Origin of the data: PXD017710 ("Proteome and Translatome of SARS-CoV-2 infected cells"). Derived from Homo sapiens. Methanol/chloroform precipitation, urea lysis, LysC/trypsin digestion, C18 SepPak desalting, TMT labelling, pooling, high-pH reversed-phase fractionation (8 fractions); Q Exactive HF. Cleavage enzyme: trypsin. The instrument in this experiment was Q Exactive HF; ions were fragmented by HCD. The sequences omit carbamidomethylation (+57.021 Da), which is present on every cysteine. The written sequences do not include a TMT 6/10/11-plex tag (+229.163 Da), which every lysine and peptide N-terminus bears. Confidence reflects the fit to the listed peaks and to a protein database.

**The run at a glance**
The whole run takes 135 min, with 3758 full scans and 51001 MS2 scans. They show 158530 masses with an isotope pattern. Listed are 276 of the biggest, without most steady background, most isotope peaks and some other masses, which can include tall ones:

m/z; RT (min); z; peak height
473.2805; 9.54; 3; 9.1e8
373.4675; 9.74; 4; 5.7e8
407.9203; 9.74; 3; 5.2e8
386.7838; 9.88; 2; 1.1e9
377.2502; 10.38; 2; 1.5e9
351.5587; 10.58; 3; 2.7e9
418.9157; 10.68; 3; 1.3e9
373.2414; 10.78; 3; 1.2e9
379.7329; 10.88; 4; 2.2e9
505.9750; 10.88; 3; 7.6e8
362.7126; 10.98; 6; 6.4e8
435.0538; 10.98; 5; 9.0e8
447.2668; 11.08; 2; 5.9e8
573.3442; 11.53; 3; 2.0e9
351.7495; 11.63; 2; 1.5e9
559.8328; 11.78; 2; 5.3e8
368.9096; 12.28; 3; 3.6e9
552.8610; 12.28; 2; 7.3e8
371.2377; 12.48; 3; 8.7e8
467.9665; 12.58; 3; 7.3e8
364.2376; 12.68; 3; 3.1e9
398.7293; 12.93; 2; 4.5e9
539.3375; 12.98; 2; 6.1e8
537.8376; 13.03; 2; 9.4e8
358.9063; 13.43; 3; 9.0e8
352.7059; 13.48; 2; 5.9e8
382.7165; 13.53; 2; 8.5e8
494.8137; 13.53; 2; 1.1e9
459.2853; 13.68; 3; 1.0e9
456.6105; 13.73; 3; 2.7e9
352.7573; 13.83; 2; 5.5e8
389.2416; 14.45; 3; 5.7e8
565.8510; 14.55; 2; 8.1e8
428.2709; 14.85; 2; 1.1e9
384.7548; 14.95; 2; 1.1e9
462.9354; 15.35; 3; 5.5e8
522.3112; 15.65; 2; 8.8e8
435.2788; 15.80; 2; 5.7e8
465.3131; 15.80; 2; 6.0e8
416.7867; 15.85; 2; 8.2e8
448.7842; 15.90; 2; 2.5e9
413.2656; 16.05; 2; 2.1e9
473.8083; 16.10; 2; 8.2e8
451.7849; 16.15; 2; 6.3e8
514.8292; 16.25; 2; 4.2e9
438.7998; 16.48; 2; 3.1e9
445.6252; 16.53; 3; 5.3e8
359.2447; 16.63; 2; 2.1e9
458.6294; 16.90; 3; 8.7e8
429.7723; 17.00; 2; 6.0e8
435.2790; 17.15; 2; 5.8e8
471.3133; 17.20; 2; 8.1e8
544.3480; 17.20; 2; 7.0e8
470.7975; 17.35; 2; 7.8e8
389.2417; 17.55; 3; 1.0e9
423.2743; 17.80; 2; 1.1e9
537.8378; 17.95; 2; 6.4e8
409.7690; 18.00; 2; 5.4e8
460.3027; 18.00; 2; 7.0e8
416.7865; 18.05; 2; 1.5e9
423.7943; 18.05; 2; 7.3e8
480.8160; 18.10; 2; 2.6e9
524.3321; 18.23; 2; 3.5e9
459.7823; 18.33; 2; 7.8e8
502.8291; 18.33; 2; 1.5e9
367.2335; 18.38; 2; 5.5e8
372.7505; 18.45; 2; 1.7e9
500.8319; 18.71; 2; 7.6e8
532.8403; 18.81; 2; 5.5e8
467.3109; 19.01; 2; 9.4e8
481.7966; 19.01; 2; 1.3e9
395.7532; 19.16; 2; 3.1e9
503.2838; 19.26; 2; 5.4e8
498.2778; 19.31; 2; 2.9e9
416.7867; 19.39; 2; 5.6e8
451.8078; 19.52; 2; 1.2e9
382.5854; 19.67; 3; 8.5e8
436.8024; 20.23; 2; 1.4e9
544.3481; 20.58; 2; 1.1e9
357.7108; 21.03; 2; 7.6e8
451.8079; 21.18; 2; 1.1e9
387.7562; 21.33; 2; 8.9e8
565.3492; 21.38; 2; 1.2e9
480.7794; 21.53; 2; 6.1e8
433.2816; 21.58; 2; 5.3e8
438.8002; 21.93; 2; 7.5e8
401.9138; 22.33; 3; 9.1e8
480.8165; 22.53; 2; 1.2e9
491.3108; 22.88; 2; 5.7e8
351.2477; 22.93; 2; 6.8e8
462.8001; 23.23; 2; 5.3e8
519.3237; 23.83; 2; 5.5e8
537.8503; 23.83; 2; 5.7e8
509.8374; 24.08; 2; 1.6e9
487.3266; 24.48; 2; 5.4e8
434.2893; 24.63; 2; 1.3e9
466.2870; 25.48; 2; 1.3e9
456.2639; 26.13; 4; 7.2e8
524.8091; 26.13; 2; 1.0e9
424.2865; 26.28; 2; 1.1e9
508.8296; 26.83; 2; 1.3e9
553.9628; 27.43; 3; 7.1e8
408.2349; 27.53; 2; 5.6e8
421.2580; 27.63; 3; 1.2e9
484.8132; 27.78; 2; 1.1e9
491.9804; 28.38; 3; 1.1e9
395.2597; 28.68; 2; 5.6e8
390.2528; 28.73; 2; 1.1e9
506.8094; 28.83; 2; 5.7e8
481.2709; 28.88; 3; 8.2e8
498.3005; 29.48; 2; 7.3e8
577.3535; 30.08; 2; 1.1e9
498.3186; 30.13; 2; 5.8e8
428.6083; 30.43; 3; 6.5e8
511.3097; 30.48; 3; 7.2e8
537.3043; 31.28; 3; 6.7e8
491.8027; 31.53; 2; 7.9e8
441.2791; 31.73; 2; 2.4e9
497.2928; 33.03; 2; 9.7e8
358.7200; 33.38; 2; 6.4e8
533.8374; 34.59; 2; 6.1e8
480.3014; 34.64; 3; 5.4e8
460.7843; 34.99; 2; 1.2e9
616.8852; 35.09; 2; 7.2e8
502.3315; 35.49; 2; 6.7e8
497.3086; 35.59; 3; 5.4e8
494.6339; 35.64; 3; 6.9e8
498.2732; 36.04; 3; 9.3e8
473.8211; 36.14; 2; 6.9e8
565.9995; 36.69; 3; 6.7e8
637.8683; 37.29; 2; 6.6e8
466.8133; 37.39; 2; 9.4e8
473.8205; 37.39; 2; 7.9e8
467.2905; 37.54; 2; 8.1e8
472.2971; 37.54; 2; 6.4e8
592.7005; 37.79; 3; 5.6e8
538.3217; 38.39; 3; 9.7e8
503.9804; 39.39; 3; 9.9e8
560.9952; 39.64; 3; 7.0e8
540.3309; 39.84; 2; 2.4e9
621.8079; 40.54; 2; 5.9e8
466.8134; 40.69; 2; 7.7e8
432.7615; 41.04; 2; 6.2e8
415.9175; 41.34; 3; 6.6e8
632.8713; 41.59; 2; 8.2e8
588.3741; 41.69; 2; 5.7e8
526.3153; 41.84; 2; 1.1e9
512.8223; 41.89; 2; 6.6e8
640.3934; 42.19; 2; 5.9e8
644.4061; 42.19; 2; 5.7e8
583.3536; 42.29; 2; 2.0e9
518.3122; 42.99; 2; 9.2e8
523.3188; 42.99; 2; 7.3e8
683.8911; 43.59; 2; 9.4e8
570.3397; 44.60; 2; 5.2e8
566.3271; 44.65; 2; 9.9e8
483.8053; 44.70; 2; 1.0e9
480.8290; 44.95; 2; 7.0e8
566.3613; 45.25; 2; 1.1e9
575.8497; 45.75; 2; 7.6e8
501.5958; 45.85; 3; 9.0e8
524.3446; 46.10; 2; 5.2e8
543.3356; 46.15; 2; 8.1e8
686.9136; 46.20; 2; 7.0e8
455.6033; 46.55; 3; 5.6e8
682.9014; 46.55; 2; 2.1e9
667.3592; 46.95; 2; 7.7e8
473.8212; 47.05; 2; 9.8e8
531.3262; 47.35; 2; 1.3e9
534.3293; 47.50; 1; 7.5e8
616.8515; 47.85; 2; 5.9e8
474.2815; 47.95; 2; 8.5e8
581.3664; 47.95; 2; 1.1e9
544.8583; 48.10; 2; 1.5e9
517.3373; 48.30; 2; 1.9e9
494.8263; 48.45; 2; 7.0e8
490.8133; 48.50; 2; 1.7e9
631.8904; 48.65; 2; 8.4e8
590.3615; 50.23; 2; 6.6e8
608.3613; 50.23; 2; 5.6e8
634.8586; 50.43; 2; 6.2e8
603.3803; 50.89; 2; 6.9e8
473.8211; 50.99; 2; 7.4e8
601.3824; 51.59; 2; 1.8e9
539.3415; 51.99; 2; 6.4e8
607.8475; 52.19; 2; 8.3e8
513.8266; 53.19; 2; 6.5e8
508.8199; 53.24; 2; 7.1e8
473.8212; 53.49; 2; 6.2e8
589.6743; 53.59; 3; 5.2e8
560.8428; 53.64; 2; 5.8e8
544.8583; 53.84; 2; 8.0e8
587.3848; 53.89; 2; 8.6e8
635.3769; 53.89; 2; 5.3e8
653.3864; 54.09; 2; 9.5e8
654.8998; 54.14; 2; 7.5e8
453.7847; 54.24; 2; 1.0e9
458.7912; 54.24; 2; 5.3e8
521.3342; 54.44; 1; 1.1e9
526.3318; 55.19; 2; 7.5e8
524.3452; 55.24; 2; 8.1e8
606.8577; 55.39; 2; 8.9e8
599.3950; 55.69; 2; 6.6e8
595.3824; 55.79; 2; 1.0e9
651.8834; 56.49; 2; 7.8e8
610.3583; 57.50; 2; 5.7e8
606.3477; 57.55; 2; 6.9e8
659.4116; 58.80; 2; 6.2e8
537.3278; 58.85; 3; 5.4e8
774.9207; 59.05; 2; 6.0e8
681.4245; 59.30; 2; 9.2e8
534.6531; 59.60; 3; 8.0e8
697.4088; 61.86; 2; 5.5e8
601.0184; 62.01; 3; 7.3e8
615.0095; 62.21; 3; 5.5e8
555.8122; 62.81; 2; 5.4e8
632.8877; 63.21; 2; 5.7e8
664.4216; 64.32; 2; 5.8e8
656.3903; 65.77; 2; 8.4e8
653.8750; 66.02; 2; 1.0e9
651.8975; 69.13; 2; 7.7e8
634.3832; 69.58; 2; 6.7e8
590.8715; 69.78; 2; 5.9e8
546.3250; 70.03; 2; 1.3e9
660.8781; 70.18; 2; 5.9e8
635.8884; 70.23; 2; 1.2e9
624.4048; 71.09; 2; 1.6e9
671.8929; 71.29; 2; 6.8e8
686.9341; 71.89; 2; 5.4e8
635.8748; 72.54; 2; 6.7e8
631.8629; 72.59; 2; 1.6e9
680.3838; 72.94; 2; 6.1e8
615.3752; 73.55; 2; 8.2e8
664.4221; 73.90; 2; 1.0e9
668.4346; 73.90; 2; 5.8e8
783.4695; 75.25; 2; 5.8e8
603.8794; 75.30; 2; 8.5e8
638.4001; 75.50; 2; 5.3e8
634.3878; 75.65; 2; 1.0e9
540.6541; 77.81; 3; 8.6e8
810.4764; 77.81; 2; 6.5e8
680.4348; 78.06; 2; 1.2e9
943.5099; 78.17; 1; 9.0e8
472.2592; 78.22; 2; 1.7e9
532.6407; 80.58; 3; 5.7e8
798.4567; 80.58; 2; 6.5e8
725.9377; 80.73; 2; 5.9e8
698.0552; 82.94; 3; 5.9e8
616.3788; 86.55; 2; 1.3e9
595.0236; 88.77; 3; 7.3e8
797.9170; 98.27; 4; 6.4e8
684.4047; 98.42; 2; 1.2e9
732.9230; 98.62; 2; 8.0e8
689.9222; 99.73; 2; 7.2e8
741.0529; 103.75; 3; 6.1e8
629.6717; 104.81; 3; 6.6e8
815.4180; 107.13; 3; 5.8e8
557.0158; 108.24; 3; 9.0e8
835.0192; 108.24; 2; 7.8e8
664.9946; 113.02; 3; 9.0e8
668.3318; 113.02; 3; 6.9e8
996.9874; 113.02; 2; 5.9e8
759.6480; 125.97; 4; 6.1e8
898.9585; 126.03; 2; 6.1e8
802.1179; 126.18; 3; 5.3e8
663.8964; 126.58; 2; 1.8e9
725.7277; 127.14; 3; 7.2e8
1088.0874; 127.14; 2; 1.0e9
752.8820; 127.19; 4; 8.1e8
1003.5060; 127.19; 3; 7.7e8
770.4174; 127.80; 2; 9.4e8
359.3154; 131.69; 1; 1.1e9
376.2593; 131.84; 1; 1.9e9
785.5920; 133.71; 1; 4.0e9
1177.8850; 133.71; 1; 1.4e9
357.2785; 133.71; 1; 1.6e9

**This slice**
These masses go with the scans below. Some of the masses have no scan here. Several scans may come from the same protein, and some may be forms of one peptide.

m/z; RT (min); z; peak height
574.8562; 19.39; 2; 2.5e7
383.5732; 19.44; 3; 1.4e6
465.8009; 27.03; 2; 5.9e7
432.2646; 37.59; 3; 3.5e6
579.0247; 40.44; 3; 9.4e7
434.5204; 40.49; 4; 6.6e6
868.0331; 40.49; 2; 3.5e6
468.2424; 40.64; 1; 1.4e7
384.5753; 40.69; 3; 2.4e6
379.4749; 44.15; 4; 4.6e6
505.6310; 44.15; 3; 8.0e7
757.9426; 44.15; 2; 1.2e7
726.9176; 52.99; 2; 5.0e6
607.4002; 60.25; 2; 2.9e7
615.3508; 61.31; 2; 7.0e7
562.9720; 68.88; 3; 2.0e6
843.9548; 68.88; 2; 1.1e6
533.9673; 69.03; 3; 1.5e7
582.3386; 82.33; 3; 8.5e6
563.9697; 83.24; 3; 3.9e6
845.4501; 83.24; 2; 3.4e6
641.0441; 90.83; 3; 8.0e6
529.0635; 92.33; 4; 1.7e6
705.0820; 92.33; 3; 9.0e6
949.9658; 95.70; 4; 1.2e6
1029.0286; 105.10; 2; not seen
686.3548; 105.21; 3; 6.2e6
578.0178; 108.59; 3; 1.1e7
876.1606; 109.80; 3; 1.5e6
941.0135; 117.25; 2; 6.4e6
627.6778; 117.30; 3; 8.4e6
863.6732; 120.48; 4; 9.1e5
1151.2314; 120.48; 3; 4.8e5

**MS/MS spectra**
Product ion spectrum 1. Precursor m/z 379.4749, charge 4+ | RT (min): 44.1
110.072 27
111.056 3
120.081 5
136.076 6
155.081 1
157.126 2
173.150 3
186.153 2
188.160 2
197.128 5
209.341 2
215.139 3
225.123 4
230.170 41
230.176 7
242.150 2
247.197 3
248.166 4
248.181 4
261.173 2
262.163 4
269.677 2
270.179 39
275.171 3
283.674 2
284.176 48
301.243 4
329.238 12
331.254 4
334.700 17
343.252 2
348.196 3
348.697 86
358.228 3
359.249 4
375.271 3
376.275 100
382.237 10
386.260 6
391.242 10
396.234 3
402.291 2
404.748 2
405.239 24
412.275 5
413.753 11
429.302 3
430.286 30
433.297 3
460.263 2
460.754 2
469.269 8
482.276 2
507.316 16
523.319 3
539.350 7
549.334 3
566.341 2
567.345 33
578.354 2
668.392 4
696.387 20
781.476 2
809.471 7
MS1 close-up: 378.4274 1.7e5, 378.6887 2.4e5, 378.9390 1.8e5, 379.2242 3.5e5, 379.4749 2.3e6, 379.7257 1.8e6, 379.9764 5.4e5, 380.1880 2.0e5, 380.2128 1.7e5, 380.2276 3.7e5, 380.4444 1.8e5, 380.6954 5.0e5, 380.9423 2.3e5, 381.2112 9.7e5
Likeliest peptide: VTHELQAMK (prob. 99%)
Fragment matches:
110.072 → Imm-H
230.170 → tag ion
242.150 → int LQ
275.171 → b(3)-H2O++
284.176 → b(3)++
301.243 → a(1)+
329.238 → b(1)+
348.697 → b(4)++
359.249 → y(1)-NH3+
376.275 → y(1)+
396.234 → b(5)-H2O++
402.291 → a(2)+
405.239 → b(5)++
412.275 → b(2)-H2O+
430.286 → b(2)+
460.263 → b(6)-H2O++
460.754 → b(6)-NH3++
469.269 → b(6)++
507.316 → y(2)+
539.350 → a(3)+
549.334 → b(3)-H2O+
567.345 → b(3)+
578.354 → y(3)+
668.392 → a(4)+
696.387 → b(4)+
781.476 → a(5)+
809.471 → b(5)+

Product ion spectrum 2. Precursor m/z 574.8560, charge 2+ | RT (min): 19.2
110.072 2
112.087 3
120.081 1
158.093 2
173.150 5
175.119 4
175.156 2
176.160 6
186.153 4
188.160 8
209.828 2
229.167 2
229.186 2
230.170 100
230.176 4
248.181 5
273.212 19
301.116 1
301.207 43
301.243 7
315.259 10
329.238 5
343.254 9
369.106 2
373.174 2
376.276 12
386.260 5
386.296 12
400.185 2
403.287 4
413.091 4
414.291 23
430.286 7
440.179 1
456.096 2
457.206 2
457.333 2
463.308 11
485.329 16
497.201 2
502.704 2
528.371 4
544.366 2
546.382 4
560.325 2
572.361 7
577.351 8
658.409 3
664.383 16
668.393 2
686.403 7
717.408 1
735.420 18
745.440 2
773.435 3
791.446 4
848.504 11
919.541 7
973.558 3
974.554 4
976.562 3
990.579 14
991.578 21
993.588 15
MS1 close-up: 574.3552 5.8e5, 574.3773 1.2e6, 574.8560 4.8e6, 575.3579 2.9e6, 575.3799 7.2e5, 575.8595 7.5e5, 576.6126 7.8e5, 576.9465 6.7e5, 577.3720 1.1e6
Likeliest peptide: AIASNSK (prob. 99%)
Fragment matches:
230.170 → tag ion
273.212 → a(1)+
301.207 → b(1)+
376.276 → y(1)+
386.296 → a(2)+
414.291 → b(2)+
457.333 → a(3)+
463.308 → y(2)+
485.329 → b(3)+
544.366 → a(4)+
560.325 → y(3)-NH3+
572.361 → b(4)+
577.351 → y(3)+
658.409 → a(5)+
664.383 → y(4)+
668.393 → b(5)-H2O+
686.403 → b(5)+
717.408 → y(5)-H2O+
735.420 → y(5)+
745.440 → a(6)+
773.435 → b(6)+
848.504 → y(6)+

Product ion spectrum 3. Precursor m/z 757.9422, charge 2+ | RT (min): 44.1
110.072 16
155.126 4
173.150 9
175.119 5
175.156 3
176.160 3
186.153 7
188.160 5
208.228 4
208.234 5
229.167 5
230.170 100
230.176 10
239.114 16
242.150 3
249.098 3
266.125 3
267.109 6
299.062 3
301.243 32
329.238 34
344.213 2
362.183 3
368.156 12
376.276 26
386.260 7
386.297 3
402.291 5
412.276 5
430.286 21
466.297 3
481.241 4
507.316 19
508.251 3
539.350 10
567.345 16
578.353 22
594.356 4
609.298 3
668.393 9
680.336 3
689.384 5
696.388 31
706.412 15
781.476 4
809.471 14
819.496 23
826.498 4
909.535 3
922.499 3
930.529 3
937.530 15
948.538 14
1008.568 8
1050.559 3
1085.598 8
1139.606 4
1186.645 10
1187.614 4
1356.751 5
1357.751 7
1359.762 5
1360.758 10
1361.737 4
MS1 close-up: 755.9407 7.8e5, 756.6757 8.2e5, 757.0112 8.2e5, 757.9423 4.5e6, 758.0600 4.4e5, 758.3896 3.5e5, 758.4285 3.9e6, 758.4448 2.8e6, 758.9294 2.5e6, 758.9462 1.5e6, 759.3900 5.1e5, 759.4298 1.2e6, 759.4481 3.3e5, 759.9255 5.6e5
Same neutral mass as scan 1, at another charge and at about the same time. Shared peaks include scan 1's b(1)+, b(2)+, b(3)+, b(4)+, b(5)+, y(1)+, y(2)+ and y(3)+.
Likeliest peptide: VTHELQAMK (prob. 99%)
Fragment matches:
110.072 → Imm-H
230.170 → tag ion
239.114 → int TH
242.150 → int LQ
249.098 → int HE-H2O
267.109 → int HE
301.243 → a(1)+
329.238 → b(1)+
368.156 → int THE
376.276 → y(1)+
402.291 → a(2)+
412.276 → b(2)-H2O+
430.286 → b(2)+
481.241 → int THEL
507.316 → y(2)+
508.251 → int HELQ
539.350 → a(3)+
567.345 → b(3)+
578.353 → y(3)+
668.393 → a(4)+
689.384 → y(4)-NH3+
696.388 → b(4)+
706.412 → y(4)+
781.476 → a(5)+
809.471 → b(5)+
819.496 → y(5)+
909.535 → a(6)+
930.529 → y(6)-H2O+
937.530 → b(6)+
948.538 → y(6)+
1008.568 → b(7)+
1085.598 → y(7)+
1139.606 → b(8)+
1186.645 → y(8)+
Looks chimeric with: VHQLYETIQR/2 at m/z 758.43, with y(1)+ 175.119, b(2)+ 466.297, b(3)+ 594.356, y(7)+ 922.499, y(8)+ 1050.559, y(9)+ 1187.614

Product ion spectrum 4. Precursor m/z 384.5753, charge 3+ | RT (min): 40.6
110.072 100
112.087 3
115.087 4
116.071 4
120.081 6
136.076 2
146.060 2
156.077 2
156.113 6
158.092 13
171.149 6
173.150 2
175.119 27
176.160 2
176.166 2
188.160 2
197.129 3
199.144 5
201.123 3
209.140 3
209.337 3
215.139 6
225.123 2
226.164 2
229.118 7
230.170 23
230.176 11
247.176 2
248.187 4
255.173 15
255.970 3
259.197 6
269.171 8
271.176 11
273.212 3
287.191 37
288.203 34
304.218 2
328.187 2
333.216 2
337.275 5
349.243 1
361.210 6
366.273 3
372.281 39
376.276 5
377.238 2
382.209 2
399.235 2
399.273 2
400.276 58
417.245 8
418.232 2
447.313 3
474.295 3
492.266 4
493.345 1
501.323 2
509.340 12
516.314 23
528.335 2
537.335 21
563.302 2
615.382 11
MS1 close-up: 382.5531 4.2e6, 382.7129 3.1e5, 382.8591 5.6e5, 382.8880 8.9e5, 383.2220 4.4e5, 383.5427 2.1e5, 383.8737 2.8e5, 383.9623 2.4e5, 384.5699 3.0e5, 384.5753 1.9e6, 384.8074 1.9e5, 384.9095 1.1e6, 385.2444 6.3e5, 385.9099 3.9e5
Likeliest peptide: GLHVVEIR (prob. 99%)
Fragment matches:
110.072 → Imm-H
112.087 → Imm-R-NH3
158.092 → y(1)-NH3+
171.149 → int VV-CO
175.119 → y(1)+
199.144 → int VV
201.123 → int VE-CO
229.118 → int VE
230.170 → tag ion
259.197 → a(1)+
269.171 → b(3)++
271.176 → y(2)-NH3+
287.191 → b(1)+
288.203 → y(2)+
328.187 → int VVE
372.281 → a(2)+
399.235 → y(3)-H2O+
400.276 → b(2)+
417.245 → y(3)+
509.340 → a(3)+
516.314 → y(4)+
537.335 → b(3)+
615.382 → y(5)+

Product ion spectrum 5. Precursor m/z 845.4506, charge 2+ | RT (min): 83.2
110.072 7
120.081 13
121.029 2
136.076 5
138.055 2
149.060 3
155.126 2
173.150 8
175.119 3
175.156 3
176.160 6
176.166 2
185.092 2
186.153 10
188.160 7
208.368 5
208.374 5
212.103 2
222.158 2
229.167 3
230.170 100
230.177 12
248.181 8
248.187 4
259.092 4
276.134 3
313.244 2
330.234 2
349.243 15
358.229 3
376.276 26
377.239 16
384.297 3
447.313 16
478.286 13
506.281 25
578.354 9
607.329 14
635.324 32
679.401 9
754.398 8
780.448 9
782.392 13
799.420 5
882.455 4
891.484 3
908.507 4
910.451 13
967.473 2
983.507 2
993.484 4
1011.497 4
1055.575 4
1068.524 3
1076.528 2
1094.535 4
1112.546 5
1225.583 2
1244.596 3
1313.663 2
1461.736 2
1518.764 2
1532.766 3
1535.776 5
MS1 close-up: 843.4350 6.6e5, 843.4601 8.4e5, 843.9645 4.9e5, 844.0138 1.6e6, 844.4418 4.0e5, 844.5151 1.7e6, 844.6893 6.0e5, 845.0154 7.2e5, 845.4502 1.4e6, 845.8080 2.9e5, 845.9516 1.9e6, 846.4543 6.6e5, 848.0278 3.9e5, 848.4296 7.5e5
Likeliest peptide: FEEFQTTMAK (prob. 99%)
Fragment matches:
120.081 → Imm-F
230.170 → tag ion
259.092 → int EE
276.134 → int FQ
349.243 → a(1)+
376.276 → y(1)+
377.239 → b(1)+
447.313 → y(2)+
478.286 → a(2)+
506.281 → b(2)+
578.354 → y(3)+
607.329 → a(3)+
635.324 → b(3)+
679.401 → y(4)+
754.398 → a(4)+
780.448 → y(5)+
782.392 → b(4)+
882.455 → a(5)+
891.484 → y(6)-NH3+
908.507 → y(6)+
910.451 → b(5)+
983.507 → a(6)+
993.484 → b(6)-H2O+
1011.497 → b(6)+
1055.575 → y(7)+
1094.535 → b(7)-H2O+
1112.546 → b(7)+
1225.583 → b(8)-H2O+
1313.663 → y(9)+

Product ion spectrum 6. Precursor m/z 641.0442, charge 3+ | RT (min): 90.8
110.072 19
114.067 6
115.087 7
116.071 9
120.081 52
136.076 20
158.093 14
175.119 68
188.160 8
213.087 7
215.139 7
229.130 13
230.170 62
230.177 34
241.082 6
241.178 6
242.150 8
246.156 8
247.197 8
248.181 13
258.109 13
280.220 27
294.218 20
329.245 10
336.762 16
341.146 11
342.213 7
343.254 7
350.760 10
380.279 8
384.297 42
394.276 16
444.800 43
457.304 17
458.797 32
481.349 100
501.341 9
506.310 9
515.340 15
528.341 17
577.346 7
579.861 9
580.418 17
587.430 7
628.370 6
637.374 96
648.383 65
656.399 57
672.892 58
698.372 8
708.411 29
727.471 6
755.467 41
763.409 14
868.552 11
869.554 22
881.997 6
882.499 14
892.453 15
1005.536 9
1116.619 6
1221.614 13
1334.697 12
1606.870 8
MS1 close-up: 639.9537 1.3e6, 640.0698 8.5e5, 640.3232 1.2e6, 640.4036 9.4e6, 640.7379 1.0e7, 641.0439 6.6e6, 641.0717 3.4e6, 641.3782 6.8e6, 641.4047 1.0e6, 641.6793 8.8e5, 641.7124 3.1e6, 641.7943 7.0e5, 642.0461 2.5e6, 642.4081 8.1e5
Likeliest peptide: KISEIEDAAFLAR (prob. 99%)
Fragment matches:
120.081 → Imm-F
158.093 → y(1)-NH3+
175.119 → y(1)+
229.130 → y(2)-NH3+
230.170 → tag ion
246.156 → y(2)+
258.109 → int DAA
294.218 → b(1)++
342.213 → y(3)-NH3+
350.760 → b(2)++
394.276 → b(3)++
458.797 → b(4)++
506.310 → y(4)+
515.340 → b(5)++
577.346 → y(5)+
579.861 → b(6)++
587.430 → b(1)+
628.370 → b(7)-H2O++
637.374 → b(7)++
648.383 → y(6)+
672.892 → b(8)++
708.411 → b(9)++
763.409 → y(7)+
892.453 → y(8)+
1005.536 → y(9)+
1221.614 → y(11)+
1334.697 → y(12)+

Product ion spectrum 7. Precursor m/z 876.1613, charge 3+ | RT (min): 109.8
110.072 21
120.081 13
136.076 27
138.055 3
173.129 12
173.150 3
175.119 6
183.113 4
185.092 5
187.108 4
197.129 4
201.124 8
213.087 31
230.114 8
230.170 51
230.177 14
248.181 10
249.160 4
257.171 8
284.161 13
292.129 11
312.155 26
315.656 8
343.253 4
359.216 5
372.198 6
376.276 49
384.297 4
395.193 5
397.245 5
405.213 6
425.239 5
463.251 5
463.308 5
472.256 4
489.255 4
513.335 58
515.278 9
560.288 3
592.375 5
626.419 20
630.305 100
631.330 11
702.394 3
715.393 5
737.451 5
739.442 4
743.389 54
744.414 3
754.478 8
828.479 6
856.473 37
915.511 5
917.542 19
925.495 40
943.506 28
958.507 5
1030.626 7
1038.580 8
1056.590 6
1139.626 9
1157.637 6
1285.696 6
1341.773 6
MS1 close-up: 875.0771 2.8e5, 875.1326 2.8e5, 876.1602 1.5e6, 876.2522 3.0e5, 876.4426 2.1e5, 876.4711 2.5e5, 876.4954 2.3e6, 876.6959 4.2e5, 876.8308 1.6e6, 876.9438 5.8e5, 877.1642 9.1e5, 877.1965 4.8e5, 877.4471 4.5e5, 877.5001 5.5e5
Likeliest peptide: GNNDILSITQPDVIYQIHK (prob. 99%)
Fragment matches:
110.072 → Imm-H
136.076 → Imm-Y
173.129 → int LS-CO
183.113 → int LS-H2O
185.092 → int PD-CO
201.124 → int LS
213.087 → int PD
230.114 → int TQ
230.170 → tag ion
257.171 → y(2)++
292.129 → int YQ
312.155 → int PDV
376.276 → y(1)+
405.213 → int IYQ
425.239 → int PDVI
513.335 → y(2)+
515.278 → b(3)+
626.419 → y(3)+
630.305 → b(4)+
715.393 → a(5)+
737.451 → y(4)-NH3+
743.389 → b(5)+
754.478 → y(4)+
828.479 → a(6)+
856.473 → b(6)+
915.511 → a(7)+
917.542 → y(5)+
925.495 → b(7)-H2O+
943.506 → b(7)+
1030.626 → y(6)+
1038.580 → b(8)-H2O+
1056.590 → b(8)+
1139.626 → b(9)-H2O+
1157.637 → b(9)+
1285.696 → b(10)+
1341.773 → y(9)+

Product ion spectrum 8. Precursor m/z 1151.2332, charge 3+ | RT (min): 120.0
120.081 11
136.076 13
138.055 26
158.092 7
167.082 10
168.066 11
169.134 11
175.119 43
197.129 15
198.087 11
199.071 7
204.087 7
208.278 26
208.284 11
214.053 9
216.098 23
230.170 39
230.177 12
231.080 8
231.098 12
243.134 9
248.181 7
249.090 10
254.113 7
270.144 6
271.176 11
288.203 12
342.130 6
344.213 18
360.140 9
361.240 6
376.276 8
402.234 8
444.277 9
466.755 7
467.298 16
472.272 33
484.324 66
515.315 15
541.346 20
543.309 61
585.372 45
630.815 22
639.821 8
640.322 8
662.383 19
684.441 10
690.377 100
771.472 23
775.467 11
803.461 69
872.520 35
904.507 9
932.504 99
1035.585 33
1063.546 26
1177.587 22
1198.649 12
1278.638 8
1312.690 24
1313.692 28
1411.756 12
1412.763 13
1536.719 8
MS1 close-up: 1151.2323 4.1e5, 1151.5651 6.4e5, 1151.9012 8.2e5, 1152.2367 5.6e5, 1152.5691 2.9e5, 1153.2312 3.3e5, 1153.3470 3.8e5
Likeliest peptide: NQAFIEMNTEEAANTM(+15.99)VNYYTSVTPVLR (prob. 99%)
Fragment matches:
120.081 → Imm-F
136.076 → Imm-Y
158.092 → y(1)-NH3+
169.134 → int PV-CO
175.119 → y(1)+
197.129 → int PV
198.087 → int NT-H2O
216.098 → int NT
230.170 → tag ion
231.080 → int TM(+15.99)-H2O
231.098 → int TE
243.134 → int IE
249.090 → int TM(+15.99)
271.176 → y(2)-NH3+
288.203 → y(2)+
342.130 → int TEE-H2O
344.213 → b(1)+
360.140 → int TEE
444.277 → a(2)+
467.298 → y(4)-NH3+
472.272 → b(2)+
484.324 → y(4)+
515.315 → a(3)+
543.309 → b(3)+
585.372 → y(5)+
662.383 → a(4)+
684.441 → y(6)+
690.377 → b(4)+
771.472 → y(7)+
775.467 → a(5)+
803.461 → b(5)+
872.520 → y(8)+
904.507 → a(6)+
932.504 → b(6)+
1035.585 → y(9)+
1063.546 → b(7)+
1177.587 → b(8)+
1198.649 → y(10)+
1278.638 → b(9)+
1312.690 → y(11)+
1313.692 → y(11)+ 13C
1411.756 → y(12)+
1412.763 → y(12)+ 13C
1536.719 → b(11)+

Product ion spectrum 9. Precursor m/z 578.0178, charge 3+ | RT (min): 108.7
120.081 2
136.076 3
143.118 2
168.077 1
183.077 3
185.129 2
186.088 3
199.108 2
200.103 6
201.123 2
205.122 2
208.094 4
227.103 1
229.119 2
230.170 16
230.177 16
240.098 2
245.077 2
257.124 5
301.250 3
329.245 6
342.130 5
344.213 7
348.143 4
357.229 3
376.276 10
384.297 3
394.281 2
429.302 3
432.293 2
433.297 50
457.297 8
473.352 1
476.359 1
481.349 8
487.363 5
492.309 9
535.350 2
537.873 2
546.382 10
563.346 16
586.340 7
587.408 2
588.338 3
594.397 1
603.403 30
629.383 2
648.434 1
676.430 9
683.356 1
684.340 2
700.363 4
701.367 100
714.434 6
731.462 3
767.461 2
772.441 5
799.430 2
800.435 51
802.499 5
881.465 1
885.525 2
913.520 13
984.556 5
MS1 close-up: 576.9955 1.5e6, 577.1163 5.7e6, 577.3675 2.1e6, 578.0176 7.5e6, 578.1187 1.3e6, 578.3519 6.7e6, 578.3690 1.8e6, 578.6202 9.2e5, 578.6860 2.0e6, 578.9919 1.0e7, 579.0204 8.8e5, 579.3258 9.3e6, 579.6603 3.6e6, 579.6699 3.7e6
Likeliest peptide: no reliable match

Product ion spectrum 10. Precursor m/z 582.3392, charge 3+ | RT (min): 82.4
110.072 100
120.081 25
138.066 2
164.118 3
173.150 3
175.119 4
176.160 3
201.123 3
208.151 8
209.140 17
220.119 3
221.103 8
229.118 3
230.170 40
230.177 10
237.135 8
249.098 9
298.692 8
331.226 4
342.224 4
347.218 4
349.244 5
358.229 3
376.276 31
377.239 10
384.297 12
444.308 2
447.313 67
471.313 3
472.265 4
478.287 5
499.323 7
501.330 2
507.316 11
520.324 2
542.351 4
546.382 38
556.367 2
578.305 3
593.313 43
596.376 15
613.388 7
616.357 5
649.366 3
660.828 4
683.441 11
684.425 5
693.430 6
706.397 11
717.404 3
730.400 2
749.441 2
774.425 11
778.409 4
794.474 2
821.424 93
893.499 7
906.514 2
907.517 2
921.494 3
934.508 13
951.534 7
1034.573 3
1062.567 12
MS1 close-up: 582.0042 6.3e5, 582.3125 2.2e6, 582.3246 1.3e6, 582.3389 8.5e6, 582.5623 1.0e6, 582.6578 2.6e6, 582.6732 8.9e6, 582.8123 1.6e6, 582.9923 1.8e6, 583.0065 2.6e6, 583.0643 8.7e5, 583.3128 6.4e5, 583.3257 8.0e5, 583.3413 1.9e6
Likeliest peptide: FTDLDLQHVAK (prob. 99%)
Fragment matches:
110.072 → Imm-H
120.081 → Imm-F
201.123 → int DL-CO
209.140 → int HV-CO
229.118 → int DL
230.170 → tag ion
237.135 → int HV
342.224 → y(4)++
349.244 → a(1)+
376.276 → y(1)+
377.239 → b(1)+
447.313 → y(2)+
478.287 → b(2)+
546.382 → y(3)+
593.313 → b(3)+
683.441 → y(4)+
706.397 → b(4)+
794.474 → y(5)-NH3+
821.424 → b(5)+
906.514 → a(6)+
907.517 → a(6)+ 13C
934.508 → b(6)+
1034.573 → a(7)+
1062.567 → b(7)+
Looks chimeric with: QLAAAFHEEFVVR/3 at m/z 582.66, with y(1)+ 175.119, b(2)+ 471.313, y(4)+ 520.324, b(3)+ 542.351, b(4)+ 613.388, y(5)+ 649.366, b(5)+ 684.425, y(6)+ 778.409

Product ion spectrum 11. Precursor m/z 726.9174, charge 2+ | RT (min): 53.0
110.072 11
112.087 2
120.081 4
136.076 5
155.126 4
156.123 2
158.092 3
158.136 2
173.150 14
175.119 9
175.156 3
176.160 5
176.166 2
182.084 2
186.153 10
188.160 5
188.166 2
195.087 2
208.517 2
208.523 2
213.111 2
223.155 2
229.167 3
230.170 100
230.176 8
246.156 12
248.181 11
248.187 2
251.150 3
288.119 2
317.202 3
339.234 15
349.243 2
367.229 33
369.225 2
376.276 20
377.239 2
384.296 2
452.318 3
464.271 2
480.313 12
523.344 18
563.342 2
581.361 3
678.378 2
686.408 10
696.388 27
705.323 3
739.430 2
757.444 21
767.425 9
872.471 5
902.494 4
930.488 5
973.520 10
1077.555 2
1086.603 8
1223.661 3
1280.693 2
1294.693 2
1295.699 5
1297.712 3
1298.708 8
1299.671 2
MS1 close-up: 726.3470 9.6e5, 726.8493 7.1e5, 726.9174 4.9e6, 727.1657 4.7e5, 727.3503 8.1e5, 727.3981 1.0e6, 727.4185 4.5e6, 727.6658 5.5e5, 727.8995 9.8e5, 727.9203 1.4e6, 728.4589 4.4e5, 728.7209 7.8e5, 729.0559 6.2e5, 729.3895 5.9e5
Likeliest peptide: HLTDAYFK (prob. 99%)
Fragment matches:
110.072 → Imm-H
120.081 → Imm-F
136.076 → Imm-Y
230.170 → tag ion
288.119 → int TDA
339.234 → a(1)+
367.229 → b(1)+
376.276 → y(1)+
452.318 → a(2)+
480.313 → b(2)+
523.344 → y(2)+
581.361 → b(3)+
678.378 → b(4)-H2O+
686.408 → y(3)+
696.388 → b(4)+
739.430 → y(4)-H2O+
757.444 → y(4)+
767.425 → b(5)+
872.471 → y(5)+
902.494 → a(6)+
930.488 → b(6)+
973.520 → y(6)+
1077.555 → b(7)+
1086.603 → y(7)+

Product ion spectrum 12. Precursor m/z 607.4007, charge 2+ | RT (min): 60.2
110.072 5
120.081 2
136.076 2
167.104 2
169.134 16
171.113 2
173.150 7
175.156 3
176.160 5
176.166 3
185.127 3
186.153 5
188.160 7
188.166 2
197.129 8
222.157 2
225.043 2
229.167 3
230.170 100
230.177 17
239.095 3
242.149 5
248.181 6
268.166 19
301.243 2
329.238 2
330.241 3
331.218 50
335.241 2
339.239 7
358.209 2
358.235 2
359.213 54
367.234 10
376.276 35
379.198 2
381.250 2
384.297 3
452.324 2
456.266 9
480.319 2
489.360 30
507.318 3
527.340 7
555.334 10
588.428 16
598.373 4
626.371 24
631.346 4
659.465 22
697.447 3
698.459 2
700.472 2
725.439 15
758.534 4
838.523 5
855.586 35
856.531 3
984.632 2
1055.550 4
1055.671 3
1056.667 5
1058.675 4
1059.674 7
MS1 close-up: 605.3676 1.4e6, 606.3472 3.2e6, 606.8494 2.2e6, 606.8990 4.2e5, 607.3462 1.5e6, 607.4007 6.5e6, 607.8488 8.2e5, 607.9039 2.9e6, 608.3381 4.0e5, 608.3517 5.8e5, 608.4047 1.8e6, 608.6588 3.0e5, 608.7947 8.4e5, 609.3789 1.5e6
Likeliest peptide: EPVAVLK (prob. 99%)
Fragment matches:
169.134 → int PV-CO
171.113 → int VA
197.129 → int PV
230.170 → tag ion
268.166 → int PVA
331.218 → a(1)+
359.213 → b(1)+
367.234 → int PVAV
376.276 → y(1)+
456.266 → b(2)+
480.319 → int PVAVL
489.360 → y(2)+
527.340 → a(3)+
555.334 → b(3)+
588.428 → y(3)+
598.373 → a(4)+
626.371 → b(4)+
659.465 → y(4)+
697.447 → a(5)+
725.439 → b(5)+
758.534 → y(5)+
838.523 → b(6)+
855.586 → y(6)+

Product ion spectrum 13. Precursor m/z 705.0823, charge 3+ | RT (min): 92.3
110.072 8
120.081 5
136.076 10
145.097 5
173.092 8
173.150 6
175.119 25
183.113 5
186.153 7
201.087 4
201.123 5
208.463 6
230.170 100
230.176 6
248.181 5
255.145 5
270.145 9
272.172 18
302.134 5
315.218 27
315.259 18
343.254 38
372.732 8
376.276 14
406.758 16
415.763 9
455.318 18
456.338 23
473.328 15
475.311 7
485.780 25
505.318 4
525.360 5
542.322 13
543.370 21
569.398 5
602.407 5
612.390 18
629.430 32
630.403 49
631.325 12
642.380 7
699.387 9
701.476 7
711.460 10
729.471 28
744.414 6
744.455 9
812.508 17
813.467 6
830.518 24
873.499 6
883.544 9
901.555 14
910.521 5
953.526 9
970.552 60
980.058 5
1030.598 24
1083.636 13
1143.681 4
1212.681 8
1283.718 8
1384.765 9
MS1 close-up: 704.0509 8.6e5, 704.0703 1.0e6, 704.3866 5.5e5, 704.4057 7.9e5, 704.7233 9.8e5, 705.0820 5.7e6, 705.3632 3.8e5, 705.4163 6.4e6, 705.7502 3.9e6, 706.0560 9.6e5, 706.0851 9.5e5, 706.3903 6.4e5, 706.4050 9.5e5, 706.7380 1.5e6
Likeliest peptide: LLSSVTAELPEDKPR (prob. 99%)
Fragment matches:
145.097 → int TA-CO
173.092 → int TA
175.119 → y(1)+
183.113 → int LS-H2O
201.087 → int AE
201.123 → int LS
230.170 → tag ion
255.145 → y(2)-NH3+
272.172 → y(2)+
302.134 → int TAE
315.218 → y(3)++
315.259 → a(1)+
343.254 → b(1)+
372.732 → y(4)++
455.318 → int KP
456.338 → b(2)+
485.780 → y(6)++
525.360 → b(3)-H2O+
542.322 → y(7)++
543.370 → b(3)+
602.407 → a(4)+
612.390 → b(4)-H2O+
629.430 → y(3)+
630.403 → b(4)+
699.387 → int PEDK
701.476 → a(5)+
711.460 → b(5)-H2O+
729.471 → b(5)+
744.455 → y(4)+
812.508 → b(6)-H2O+
830.518 → b(6)+
873.499 → y(5)+
883.544 → b(7)-H2O+
901.555 → b(7)+
953.526 → y(6)-NH3+
970.552 → y(6)+
1030.598 → b(8)+
1083.636 → y(7)+
1143.681 → b(9)+
1212.681 → y(8)+
1283.718 → y(9)+
1384.765 → y(10)+

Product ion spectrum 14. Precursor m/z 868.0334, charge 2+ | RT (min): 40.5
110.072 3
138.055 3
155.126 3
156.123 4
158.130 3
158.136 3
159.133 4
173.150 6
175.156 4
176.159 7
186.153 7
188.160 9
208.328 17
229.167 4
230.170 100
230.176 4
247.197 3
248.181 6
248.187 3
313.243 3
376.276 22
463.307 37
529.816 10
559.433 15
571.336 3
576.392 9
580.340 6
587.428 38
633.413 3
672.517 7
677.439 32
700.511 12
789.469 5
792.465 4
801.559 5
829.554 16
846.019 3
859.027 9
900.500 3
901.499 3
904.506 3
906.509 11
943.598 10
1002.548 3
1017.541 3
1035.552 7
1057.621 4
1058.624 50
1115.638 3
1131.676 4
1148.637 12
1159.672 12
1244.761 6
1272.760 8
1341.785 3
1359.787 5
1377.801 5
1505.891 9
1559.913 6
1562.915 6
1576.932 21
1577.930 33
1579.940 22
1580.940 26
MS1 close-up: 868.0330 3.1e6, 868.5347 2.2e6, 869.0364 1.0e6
Likeliest peptide: KLENDTISK (prob. 99%)
Fragment matches:
230.170 → tag ion
376.276 → y(1)+
463.307 → y(2)+
529.816 → b(5)++
559.433 → a(1)+
571.336 → b(6)-H2O++
576.392 → y(3)+
580.340 → b(6)++
587.428 → b(1)+
672.517 → a(2)+
677.439 → y(4)+
700.511 → b(2)+
792.465 → y(5)+
801.559 → a(3)+
829.554 → b(3)+
859.027 → precursor-H2O++
906.509 → y(6)+
943.598 → b(4)+
1017.541 → y(7)-H2O+
1035.552 → y(7)+
1058.624 → b(5)+
1131.676 → a(6)+
1148.637 → y(8)+
1159.672 → b(6)+
1244.761 → a(7)+
1272.760 → b(7)+
1341.785 → b(8)-H2O+
1359.787 → b(8)+

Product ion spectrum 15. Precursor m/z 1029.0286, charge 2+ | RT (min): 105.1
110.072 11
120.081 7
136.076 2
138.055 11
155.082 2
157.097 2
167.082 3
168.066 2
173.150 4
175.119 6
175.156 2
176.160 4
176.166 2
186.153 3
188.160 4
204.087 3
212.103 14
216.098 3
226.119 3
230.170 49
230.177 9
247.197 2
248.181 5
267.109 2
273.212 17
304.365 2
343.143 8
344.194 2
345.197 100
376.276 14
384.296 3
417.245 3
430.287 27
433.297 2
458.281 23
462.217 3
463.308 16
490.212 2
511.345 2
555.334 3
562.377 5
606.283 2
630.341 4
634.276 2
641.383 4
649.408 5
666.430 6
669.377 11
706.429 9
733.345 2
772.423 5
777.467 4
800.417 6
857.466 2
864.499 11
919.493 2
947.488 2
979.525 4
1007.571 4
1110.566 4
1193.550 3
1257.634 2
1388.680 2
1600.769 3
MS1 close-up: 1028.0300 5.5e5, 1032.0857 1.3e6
Likeliest peptide: DIPNMFMDSAGSVSK (prob. 99%)
Fragment matches:
120.081 → Imm-F
212.103 → int PN
216.098 → int SAG
230.170 → tag ion
343.143 → int PNM
345.197 → b(1)+
376.276 → y(1)+
430.287 → a(2)+
458.281 → b(2)+
463.308 → y(2)+
490.212 → int PNMF
555.334 → b(3)+
562.377 → y(3)+
641.383 → a(4)+
649.408 → y(4)+
669.377 → b(4)+
706.429 → y(5)+
772.423 → a(5)+
777.467 → y(6)+
800.417 → b(5)+
864.499 → y(7)+
919.493 → a(6)+
947.488 → b(6)+
979.525 → y(8)+
1110.566 → y(9)+
1193.550 → b(8)+
1257.634 → y(10)+
1388.680 → y(11)+

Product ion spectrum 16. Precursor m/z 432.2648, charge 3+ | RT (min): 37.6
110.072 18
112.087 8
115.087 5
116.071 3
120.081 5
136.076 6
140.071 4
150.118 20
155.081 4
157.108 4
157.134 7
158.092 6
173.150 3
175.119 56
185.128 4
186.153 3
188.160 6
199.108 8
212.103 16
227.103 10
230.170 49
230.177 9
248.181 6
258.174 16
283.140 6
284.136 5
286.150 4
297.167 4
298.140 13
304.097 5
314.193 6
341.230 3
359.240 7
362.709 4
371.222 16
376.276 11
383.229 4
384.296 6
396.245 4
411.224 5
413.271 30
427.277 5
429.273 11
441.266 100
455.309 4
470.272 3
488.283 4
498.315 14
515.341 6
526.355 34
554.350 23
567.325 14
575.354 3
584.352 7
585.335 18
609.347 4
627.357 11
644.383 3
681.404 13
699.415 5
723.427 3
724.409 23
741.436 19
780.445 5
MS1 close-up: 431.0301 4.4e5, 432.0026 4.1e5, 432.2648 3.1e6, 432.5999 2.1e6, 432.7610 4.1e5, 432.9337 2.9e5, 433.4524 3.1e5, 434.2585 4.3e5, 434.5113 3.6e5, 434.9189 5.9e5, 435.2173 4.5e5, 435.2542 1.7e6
Likeliest peptide: PNIPEAIRR (prob. 99%)
Fragment matches:
112.087 → Imm-R-NH3
157.108 → y(1)-H2O+
157.134 → int AI-CO
158.092 → y(1)-NH3+
175.119 → y(1)+
185.128 → int AI
199.108 → int PE-CO
227.103 → int PE
230.170 → tag ion
258.174 → y(4)++
298.140 → int PEA
314.193 → y(2)-NH3+
341.230 → int AIR
362.709 → y(6)-NH3++
371.222 → y(6)++
411.224 → int IPEA
413.271 → a(2)+
427.277 → y(3)-NH3+
441.266 → b(2)+
470.272 → int EAIR
498.315 → y(4)-NH3+
515.341 → y(4)+
526.355 → a(3)+
554.350 → b(3)+
567.325 → int PEAIR
627.357 → y(5)-NH3+
644.383 → y(5)+
723.427 → y(6)-H2O+
724.409 → y(6)-NH3+
741.436 → y(6)+
780.445 → b(5)+

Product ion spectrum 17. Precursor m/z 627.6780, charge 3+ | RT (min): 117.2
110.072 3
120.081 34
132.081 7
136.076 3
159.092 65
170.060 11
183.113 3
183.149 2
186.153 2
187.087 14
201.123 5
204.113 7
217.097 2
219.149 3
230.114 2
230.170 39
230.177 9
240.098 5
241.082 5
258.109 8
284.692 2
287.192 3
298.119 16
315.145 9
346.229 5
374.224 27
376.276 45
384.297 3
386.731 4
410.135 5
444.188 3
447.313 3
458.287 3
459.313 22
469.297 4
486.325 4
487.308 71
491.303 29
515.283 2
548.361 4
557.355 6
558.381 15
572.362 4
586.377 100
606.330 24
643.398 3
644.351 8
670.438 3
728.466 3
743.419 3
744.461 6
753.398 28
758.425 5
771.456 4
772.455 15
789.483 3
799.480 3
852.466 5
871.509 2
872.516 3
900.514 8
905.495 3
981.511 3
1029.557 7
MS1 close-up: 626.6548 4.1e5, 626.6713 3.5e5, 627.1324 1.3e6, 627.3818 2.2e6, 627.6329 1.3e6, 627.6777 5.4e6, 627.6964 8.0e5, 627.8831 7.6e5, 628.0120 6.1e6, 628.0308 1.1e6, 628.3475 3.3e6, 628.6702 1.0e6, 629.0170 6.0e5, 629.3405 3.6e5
Likeliest peptide: GSIVWQEVFDDK (prob. 99%)
Fragment matches:
120.081 → Imm-F
159.092 → Imm-W
183.113 → int SI-H2O
201.123 → int SI
230.114 → int QE-CO
230.170 → tag ion
240.098 → int QE-H2O
258.109 → int QE
287.192 → b(1)+
315.145 → int WQ
346.229 → a(2)+
374.224 → b(2)+
376.276 → y(1)+
444.188 → int WQE
459.313 → a(3)+
469.297 → b(3)-H2O+
487.308 → b(3)+
491.303 → y(2)+
558.381 → a(4)+
586.377 → b(4)+
606.330 → y(3)+
744.461 → a(5)+
753.398 → y(4)+
772.455 → b(5)+
852.466 → y(5)+
872.516 → a(6)+
900.514 → b(6)+
981.511 → y(6)+
1029.557 → b(7)+

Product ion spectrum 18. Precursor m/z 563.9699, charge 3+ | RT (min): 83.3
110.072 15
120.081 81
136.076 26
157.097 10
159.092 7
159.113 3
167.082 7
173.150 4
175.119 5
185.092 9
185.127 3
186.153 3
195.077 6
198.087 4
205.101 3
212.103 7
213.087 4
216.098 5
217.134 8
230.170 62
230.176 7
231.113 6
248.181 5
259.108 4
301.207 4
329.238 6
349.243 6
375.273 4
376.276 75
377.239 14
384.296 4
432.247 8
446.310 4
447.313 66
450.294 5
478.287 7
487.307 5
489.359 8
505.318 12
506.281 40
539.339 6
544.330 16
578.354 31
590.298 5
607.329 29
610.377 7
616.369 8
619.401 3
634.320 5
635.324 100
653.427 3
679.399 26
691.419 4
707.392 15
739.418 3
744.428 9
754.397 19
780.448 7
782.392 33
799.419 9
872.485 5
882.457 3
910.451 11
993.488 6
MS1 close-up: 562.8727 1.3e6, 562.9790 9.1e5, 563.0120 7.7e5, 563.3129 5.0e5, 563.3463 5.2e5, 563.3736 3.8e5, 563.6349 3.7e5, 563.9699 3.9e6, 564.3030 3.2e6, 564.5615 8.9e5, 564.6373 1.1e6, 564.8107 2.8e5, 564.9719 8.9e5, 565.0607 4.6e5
Same neutral mass as scan 5, in a different charge state and at about the same time. Shared peaks include that scan's b(3)+, b(4)+, b(5)+, y(1)+, y(2)+, y(3)+, y(4)+ and y(5)+.
Likeliest peptide: FEEFQTTMAK (prob. 99%)
Fragment matches:
120.081 → Imm-F
230.170 → tag ion
349.243 → a(1)+
376.276 → y(1)+
377.239 → b(1)+
447.313 → y(2)+
478.287 → a(2)+
506.281 → b(2)+
578.354 → y(3)+
607.329 → a(3)+
635.324 → b(3)+
679.399 → y(4)+
754.397 → a(4)+
780.448 → y(5)+
782.392 → b(4)+
882.457 → a(5)+
910.451 → b(5)+
993.488 → b(6)-H2O+

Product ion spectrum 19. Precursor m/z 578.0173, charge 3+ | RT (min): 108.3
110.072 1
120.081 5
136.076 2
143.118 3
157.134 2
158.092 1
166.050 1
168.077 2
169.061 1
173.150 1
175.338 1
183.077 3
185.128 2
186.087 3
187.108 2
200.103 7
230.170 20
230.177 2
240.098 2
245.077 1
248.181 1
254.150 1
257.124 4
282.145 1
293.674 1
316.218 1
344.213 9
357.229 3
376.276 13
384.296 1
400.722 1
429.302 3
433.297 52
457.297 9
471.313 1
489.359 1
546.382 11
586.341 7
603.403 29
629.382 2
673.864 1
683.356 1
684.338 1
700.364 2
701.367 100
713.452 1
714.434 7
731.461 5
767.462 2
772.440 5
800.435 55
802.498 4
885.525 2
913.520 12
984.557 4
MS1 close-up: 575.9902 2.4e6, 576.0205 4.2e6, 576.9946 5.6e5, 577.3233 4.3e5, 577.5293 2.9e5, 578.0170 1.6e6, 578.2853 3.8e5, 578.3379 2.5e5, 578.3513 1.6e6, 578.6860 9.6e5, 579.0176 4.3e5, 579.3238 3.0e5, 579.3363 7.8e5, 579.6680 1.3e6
Likeliest peptide: NGAVQTIAQRSK via the M+1 peak (prob. 25%) / LQCLARGSAGIK (prob. 5%) / anything else (prob. 70%)
Fragment matches (best match):
316.218 → a(1)+
344.213 → b(1)+
376.276 → y(1)+
457.297 → y(6)-H2O++
772.440 → a(6)+
800.435 → b(6)+
885.525 → a(7)+
913.520 → b(7)+
984.557 → b(8)+

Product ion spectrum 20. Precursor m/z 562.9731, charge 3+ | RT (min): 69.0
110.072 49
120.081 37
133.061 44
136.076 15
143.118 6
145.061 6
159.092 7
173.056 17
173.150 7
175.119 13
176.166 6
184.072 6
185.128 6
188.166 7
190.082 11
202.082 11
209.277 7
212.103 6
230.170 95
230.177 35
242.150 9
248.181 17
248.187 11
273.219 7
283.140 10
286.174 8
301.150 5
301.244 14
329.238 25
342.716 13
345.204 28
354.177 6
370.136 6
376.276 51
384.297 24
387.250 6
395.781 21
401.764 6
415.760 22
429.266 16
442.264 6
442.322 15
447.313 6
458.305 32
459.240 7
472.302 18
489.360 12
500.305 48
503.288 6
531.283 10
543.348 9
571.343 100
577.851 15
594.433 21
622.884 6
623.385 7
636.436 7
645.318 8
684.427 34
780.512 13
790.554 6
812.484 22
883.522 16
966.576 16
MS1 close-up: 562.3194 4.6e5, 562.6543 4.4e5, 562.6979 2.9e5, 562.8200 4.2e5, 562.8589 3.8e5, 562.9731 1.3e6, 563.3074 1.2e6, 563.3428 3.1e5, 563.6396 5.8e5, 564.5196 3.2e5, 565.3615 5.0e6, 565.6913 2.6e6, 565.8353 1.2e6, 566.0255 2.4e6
Likeliest peptide: AQAALQAVNSVQSGN (prob. 99%)
Fragment matches:
133.061 → y(1)+
173.056 → y(2)-NH3+
190.082 → y(2)+
230.170 → tag ion
283.140 → int VNS-H2O
301.150 → int VNS
429.266 → b(2)+
500.305 → b(3)+
543.348 → a(4)+
571.343 → b(4)+
684.427 → b(5)+
812.484 → b(6)+
883.522 → b(7)+

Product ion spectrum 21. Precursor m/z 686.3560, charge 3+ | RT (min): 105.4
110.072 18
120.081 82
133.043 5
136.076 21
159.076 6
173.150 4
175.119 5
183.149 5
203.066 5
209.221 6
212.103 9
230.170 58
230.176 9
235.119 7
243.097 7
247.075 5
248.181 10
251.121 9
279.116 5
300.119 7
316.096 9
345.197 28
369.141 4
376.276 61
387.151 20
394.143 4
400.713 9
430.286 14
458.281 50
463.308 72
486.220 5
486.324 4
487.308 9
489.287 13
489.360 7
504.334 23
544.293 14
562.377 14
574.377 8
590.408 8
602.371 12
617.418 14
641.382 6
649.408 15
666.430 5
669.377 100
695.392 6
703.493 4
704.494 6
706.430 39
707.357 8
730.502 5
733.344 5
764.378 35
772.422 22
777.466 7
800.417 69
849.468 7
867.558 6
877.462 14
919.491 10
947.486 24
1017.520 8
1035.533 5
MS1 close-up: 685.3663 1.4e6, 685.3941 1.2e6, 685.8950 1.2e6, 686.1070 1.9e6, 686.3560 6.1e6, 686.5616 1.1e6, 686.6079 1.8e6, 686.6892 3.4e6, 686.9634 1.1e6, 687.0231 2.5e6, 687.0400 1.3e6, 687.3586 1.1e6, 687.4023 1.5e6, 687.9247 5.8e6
The same neutral mass as scan 15, at another charge and at about the same time. Recurring here: scan 15's b(5)+, b(6)+, y(1)+, y(2)+, y(3)+, y(4)+, y(5)+ and y(6)+.
Likeliest peptide: DIPNMFMDSAGSVSK (prob. 99%)
Fragment matches:
120.081 → Imm-F
159.076 → int SA
203.066 → int DS
212.103 → int PN
230.170 → tag ion
247.075 → int MD
251.121 → int MF-CO
279.116 → int MF
345.197 → b(1)+
376.276 → y(1)+
394.143 → int FMD
430.286 → a(2)+
458.281 → b(2)+
463.308 → y(2)+
562.377 → y(3)+
641.382 → a(4)+
649.408 → y(4)+
669.377 → b(4)+
706.430 → y(5)+
772.422 → a(5)+
777.466 → y(6)+
800.417 → b(5)+
919.491 → a(6)+
947.486 → b(6)+

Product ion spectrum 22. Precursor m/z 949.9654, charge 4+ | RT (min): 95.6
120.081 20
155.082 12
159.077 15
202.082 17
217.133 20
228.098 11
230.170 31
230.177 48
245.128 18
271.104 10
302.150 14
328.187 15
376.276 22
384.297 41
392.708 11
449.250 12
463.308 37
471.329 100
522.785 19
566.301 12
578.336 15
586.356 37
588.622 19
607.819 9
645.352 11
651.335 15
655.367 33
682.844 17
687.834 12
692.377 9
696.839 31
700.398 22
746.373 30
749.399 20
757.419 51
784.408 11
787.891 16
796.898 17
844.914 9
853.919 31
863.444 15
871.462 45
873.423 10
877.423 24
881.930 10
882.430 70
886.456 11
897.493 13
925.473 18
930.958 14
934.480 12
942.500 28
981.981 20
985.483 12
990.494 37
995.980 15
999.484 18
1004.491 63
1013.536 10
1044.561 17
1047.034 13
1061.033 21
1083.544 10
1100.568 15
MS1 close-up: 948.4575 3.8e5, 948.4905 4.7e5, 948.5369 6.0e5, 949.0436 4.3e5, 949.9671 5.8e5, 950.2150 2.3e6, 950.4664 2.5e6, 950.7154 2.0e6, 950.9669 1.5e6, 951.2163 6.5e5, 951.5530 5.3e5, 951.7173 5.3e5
Likeliest peptide: RGSDELFSTCVTNGPFIM(+15.99)SSNSASAANGNDSK via the M+1 peak (prob. 80%) / RGSDELFSTCVTNGPFIM(+15.99)SSN(+0.98)SASAANGNDSK (prob. 5%)
Fragment matches (best match):
120.081 → Imm-F
230.170 → tag ion
376.276 → y(1)+
463.308 → y(2)+
578.336 → y(3)+
645.352 → b(4)+
692.377 → y(4)+
749.399 → y(5)+
863.444 → y(6)+
877.423 → b(14)++
934.480 → y(7)+
999.484 → b(16)++

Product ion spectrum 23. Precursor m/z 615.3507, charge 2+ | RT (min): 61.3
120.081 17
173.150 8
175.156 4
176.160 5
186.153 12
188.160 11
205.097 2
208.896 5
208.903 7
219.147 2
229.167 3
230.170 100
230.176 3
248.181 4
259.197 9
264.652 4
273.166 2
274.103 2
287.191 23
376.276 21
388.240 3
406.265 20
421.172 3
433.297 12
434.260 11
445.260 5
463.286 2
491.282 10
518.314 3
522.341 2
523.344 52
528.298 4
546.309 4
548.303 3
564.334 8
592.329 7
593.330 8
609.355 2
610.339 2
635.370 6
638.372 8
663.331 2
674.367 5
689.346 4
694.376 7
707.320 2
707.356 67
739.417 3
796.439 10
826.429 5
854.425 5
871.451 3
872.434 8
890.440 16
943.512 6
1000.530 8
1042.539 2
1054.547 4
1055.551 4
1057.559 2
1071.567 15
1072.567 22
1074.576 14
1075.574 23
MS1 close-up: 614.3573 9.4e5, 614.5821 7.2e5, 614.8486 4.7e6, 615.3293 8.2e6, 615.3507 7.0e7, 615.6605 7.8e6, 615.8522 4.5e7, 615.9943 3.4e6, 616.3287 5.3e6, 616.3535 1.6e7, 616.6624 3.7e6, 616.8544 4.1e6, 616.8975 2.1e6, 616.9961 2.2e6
Likeliest peptide: GFGTDFK (prob. 99%)
Fragment matches:
120.081 → Imm-F
205.097 → int FG
230.170 → tag ion
259.197 → a(1)+
274.103 → int GTD
287.191 → b(1)+
376.276 → y(1)+
406.265 → a(2)+
421.172 → int FGTD
434.260 → b(2)+
463.286 → a(3)+
491.282 → b(3)+
523.344 → y(2)+
564.334 → a(4)+
592.329 → b(4)+
638.372 → y(3)+
689.346 → b(5)-H2O+
707.356 → b(5)+
739.417 → y(4)+
796.439 → y(5)+
826.429 → a(6)+
854.425 → b(6)+
943.512 → y(6)+

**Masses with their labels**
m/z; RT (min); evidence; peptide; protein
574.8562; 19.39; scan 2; AIASNSK; ERLIN2 (or a close relative)
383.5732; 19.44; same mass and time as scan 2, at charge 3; AIASNSK; ERLIN2 (or a close relative)
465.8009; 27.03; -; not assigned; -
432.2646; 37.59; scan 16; PNIPEAIRR; ERLIN2
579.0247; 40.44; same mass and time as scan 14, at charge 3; KLENDTISK; CCDC6
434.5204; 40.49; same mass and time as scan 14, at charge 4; KLENDTISK; CCDC6
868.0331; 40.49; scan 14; KLENDTISK; CCDC6
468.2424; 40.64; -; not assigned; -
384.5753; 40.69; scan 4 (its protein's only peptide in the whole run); GLHVVEIR; MRPS5 (rests on one peptide)
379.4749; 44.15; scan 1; VTHELQAMK; PSMC3
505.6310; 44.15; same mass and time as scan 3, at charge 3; VTHELQAMK; PSMC3
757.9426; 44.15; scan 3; VTHELQAMK; PSMC3
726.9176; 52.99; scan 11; HLTDAYFK; RPL6
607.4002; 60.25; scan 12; EPVAVLK; HEXB
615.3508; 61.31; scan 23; GFGTDFK; HEXB
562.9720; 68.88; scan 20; AQAALQAVNSVQSGN; PTBP1
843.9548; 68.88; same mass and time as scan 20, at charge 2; AQAALQAVNSVQSGN; PTBP1
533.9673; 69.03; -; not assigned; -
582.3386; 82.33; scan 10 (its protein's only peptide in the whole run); FTDLDLQHVAK; PEX1 (rests on one peptide)
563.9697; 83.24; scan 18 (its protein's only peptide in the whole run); FEEFQTTMAK; TXLNG (rests on one peptide)
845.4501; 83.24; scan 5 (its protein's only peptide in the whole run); FEEFQTTMAK; TXLNG (rests on one peptide)
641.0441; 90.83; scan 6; KISEIEDAAFLAR; ERLIN2
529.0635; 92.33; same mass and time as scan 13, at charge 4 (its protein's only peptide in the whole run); LLSSVTAELPEDKPR; QTRT2 (rests on one peptide)
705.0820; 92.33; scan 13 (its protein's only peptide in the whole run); LLSSVTAELPEDKPR; QTRT2 (rests on one peptide)
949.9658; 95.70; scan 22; RGSDELFSTCVTNGPFIM(+15.99)SSNSASAANGNDSK via the M+1 peak (uncertain); PTBP1
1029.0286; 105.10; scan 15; DIPNMFMDSAGSVSK; ERLIN2
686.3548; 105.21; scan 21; DIPNMFMDSAGSVSK; ERLIN2
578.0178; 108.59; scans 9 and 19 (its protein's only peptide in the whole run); NGAVQTIAQRSK via the M+1 peak (only a guess); MRPS5, if the peptide is right (rests on one peptide)
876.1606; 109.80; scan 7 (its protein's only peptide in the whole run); GNNDILSITQPDVIYQIHK; MTR (rests on one peptide)
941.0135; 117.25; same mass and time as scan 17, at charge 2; GSIVWQEVFDDK; HEXB
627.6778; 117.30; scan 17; GSIVWQEVFDDK; HEXB
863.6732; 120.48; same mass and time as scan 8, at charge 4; NQAFIEMNTEEAANTM(+15.99)VNYYTSVTPVLR; PTBP1
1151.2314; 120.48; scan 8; NQAFIEMNTEEAANTM(+15.99)VNYYTSVTPVLR; PTBP1

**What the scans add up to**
- Scans 2, 6, 15, 16 and 21: 4 peptides of Erlin-2 (ERLIN2, O94905). These scans cover residues 173-181, 241-253, 288-294 and 300-314 of its 339 residues. 1 of the peptides could also come from a close relative.
- Scans 8, 20 and 22: 3 peptides of Polypyrimidine tract-binding protein 1 (PTBP1, P26599). These scans cover residues 14-45, 95-122 and 147-161 of its 557 residues.
- Scans 12, 17 and 23: 3 peptides of Beta-hexosaminidase subunit beta (HEXB, P07686). These scans cover residues 155-161, 375-381 and 401-412 of its 556 residues.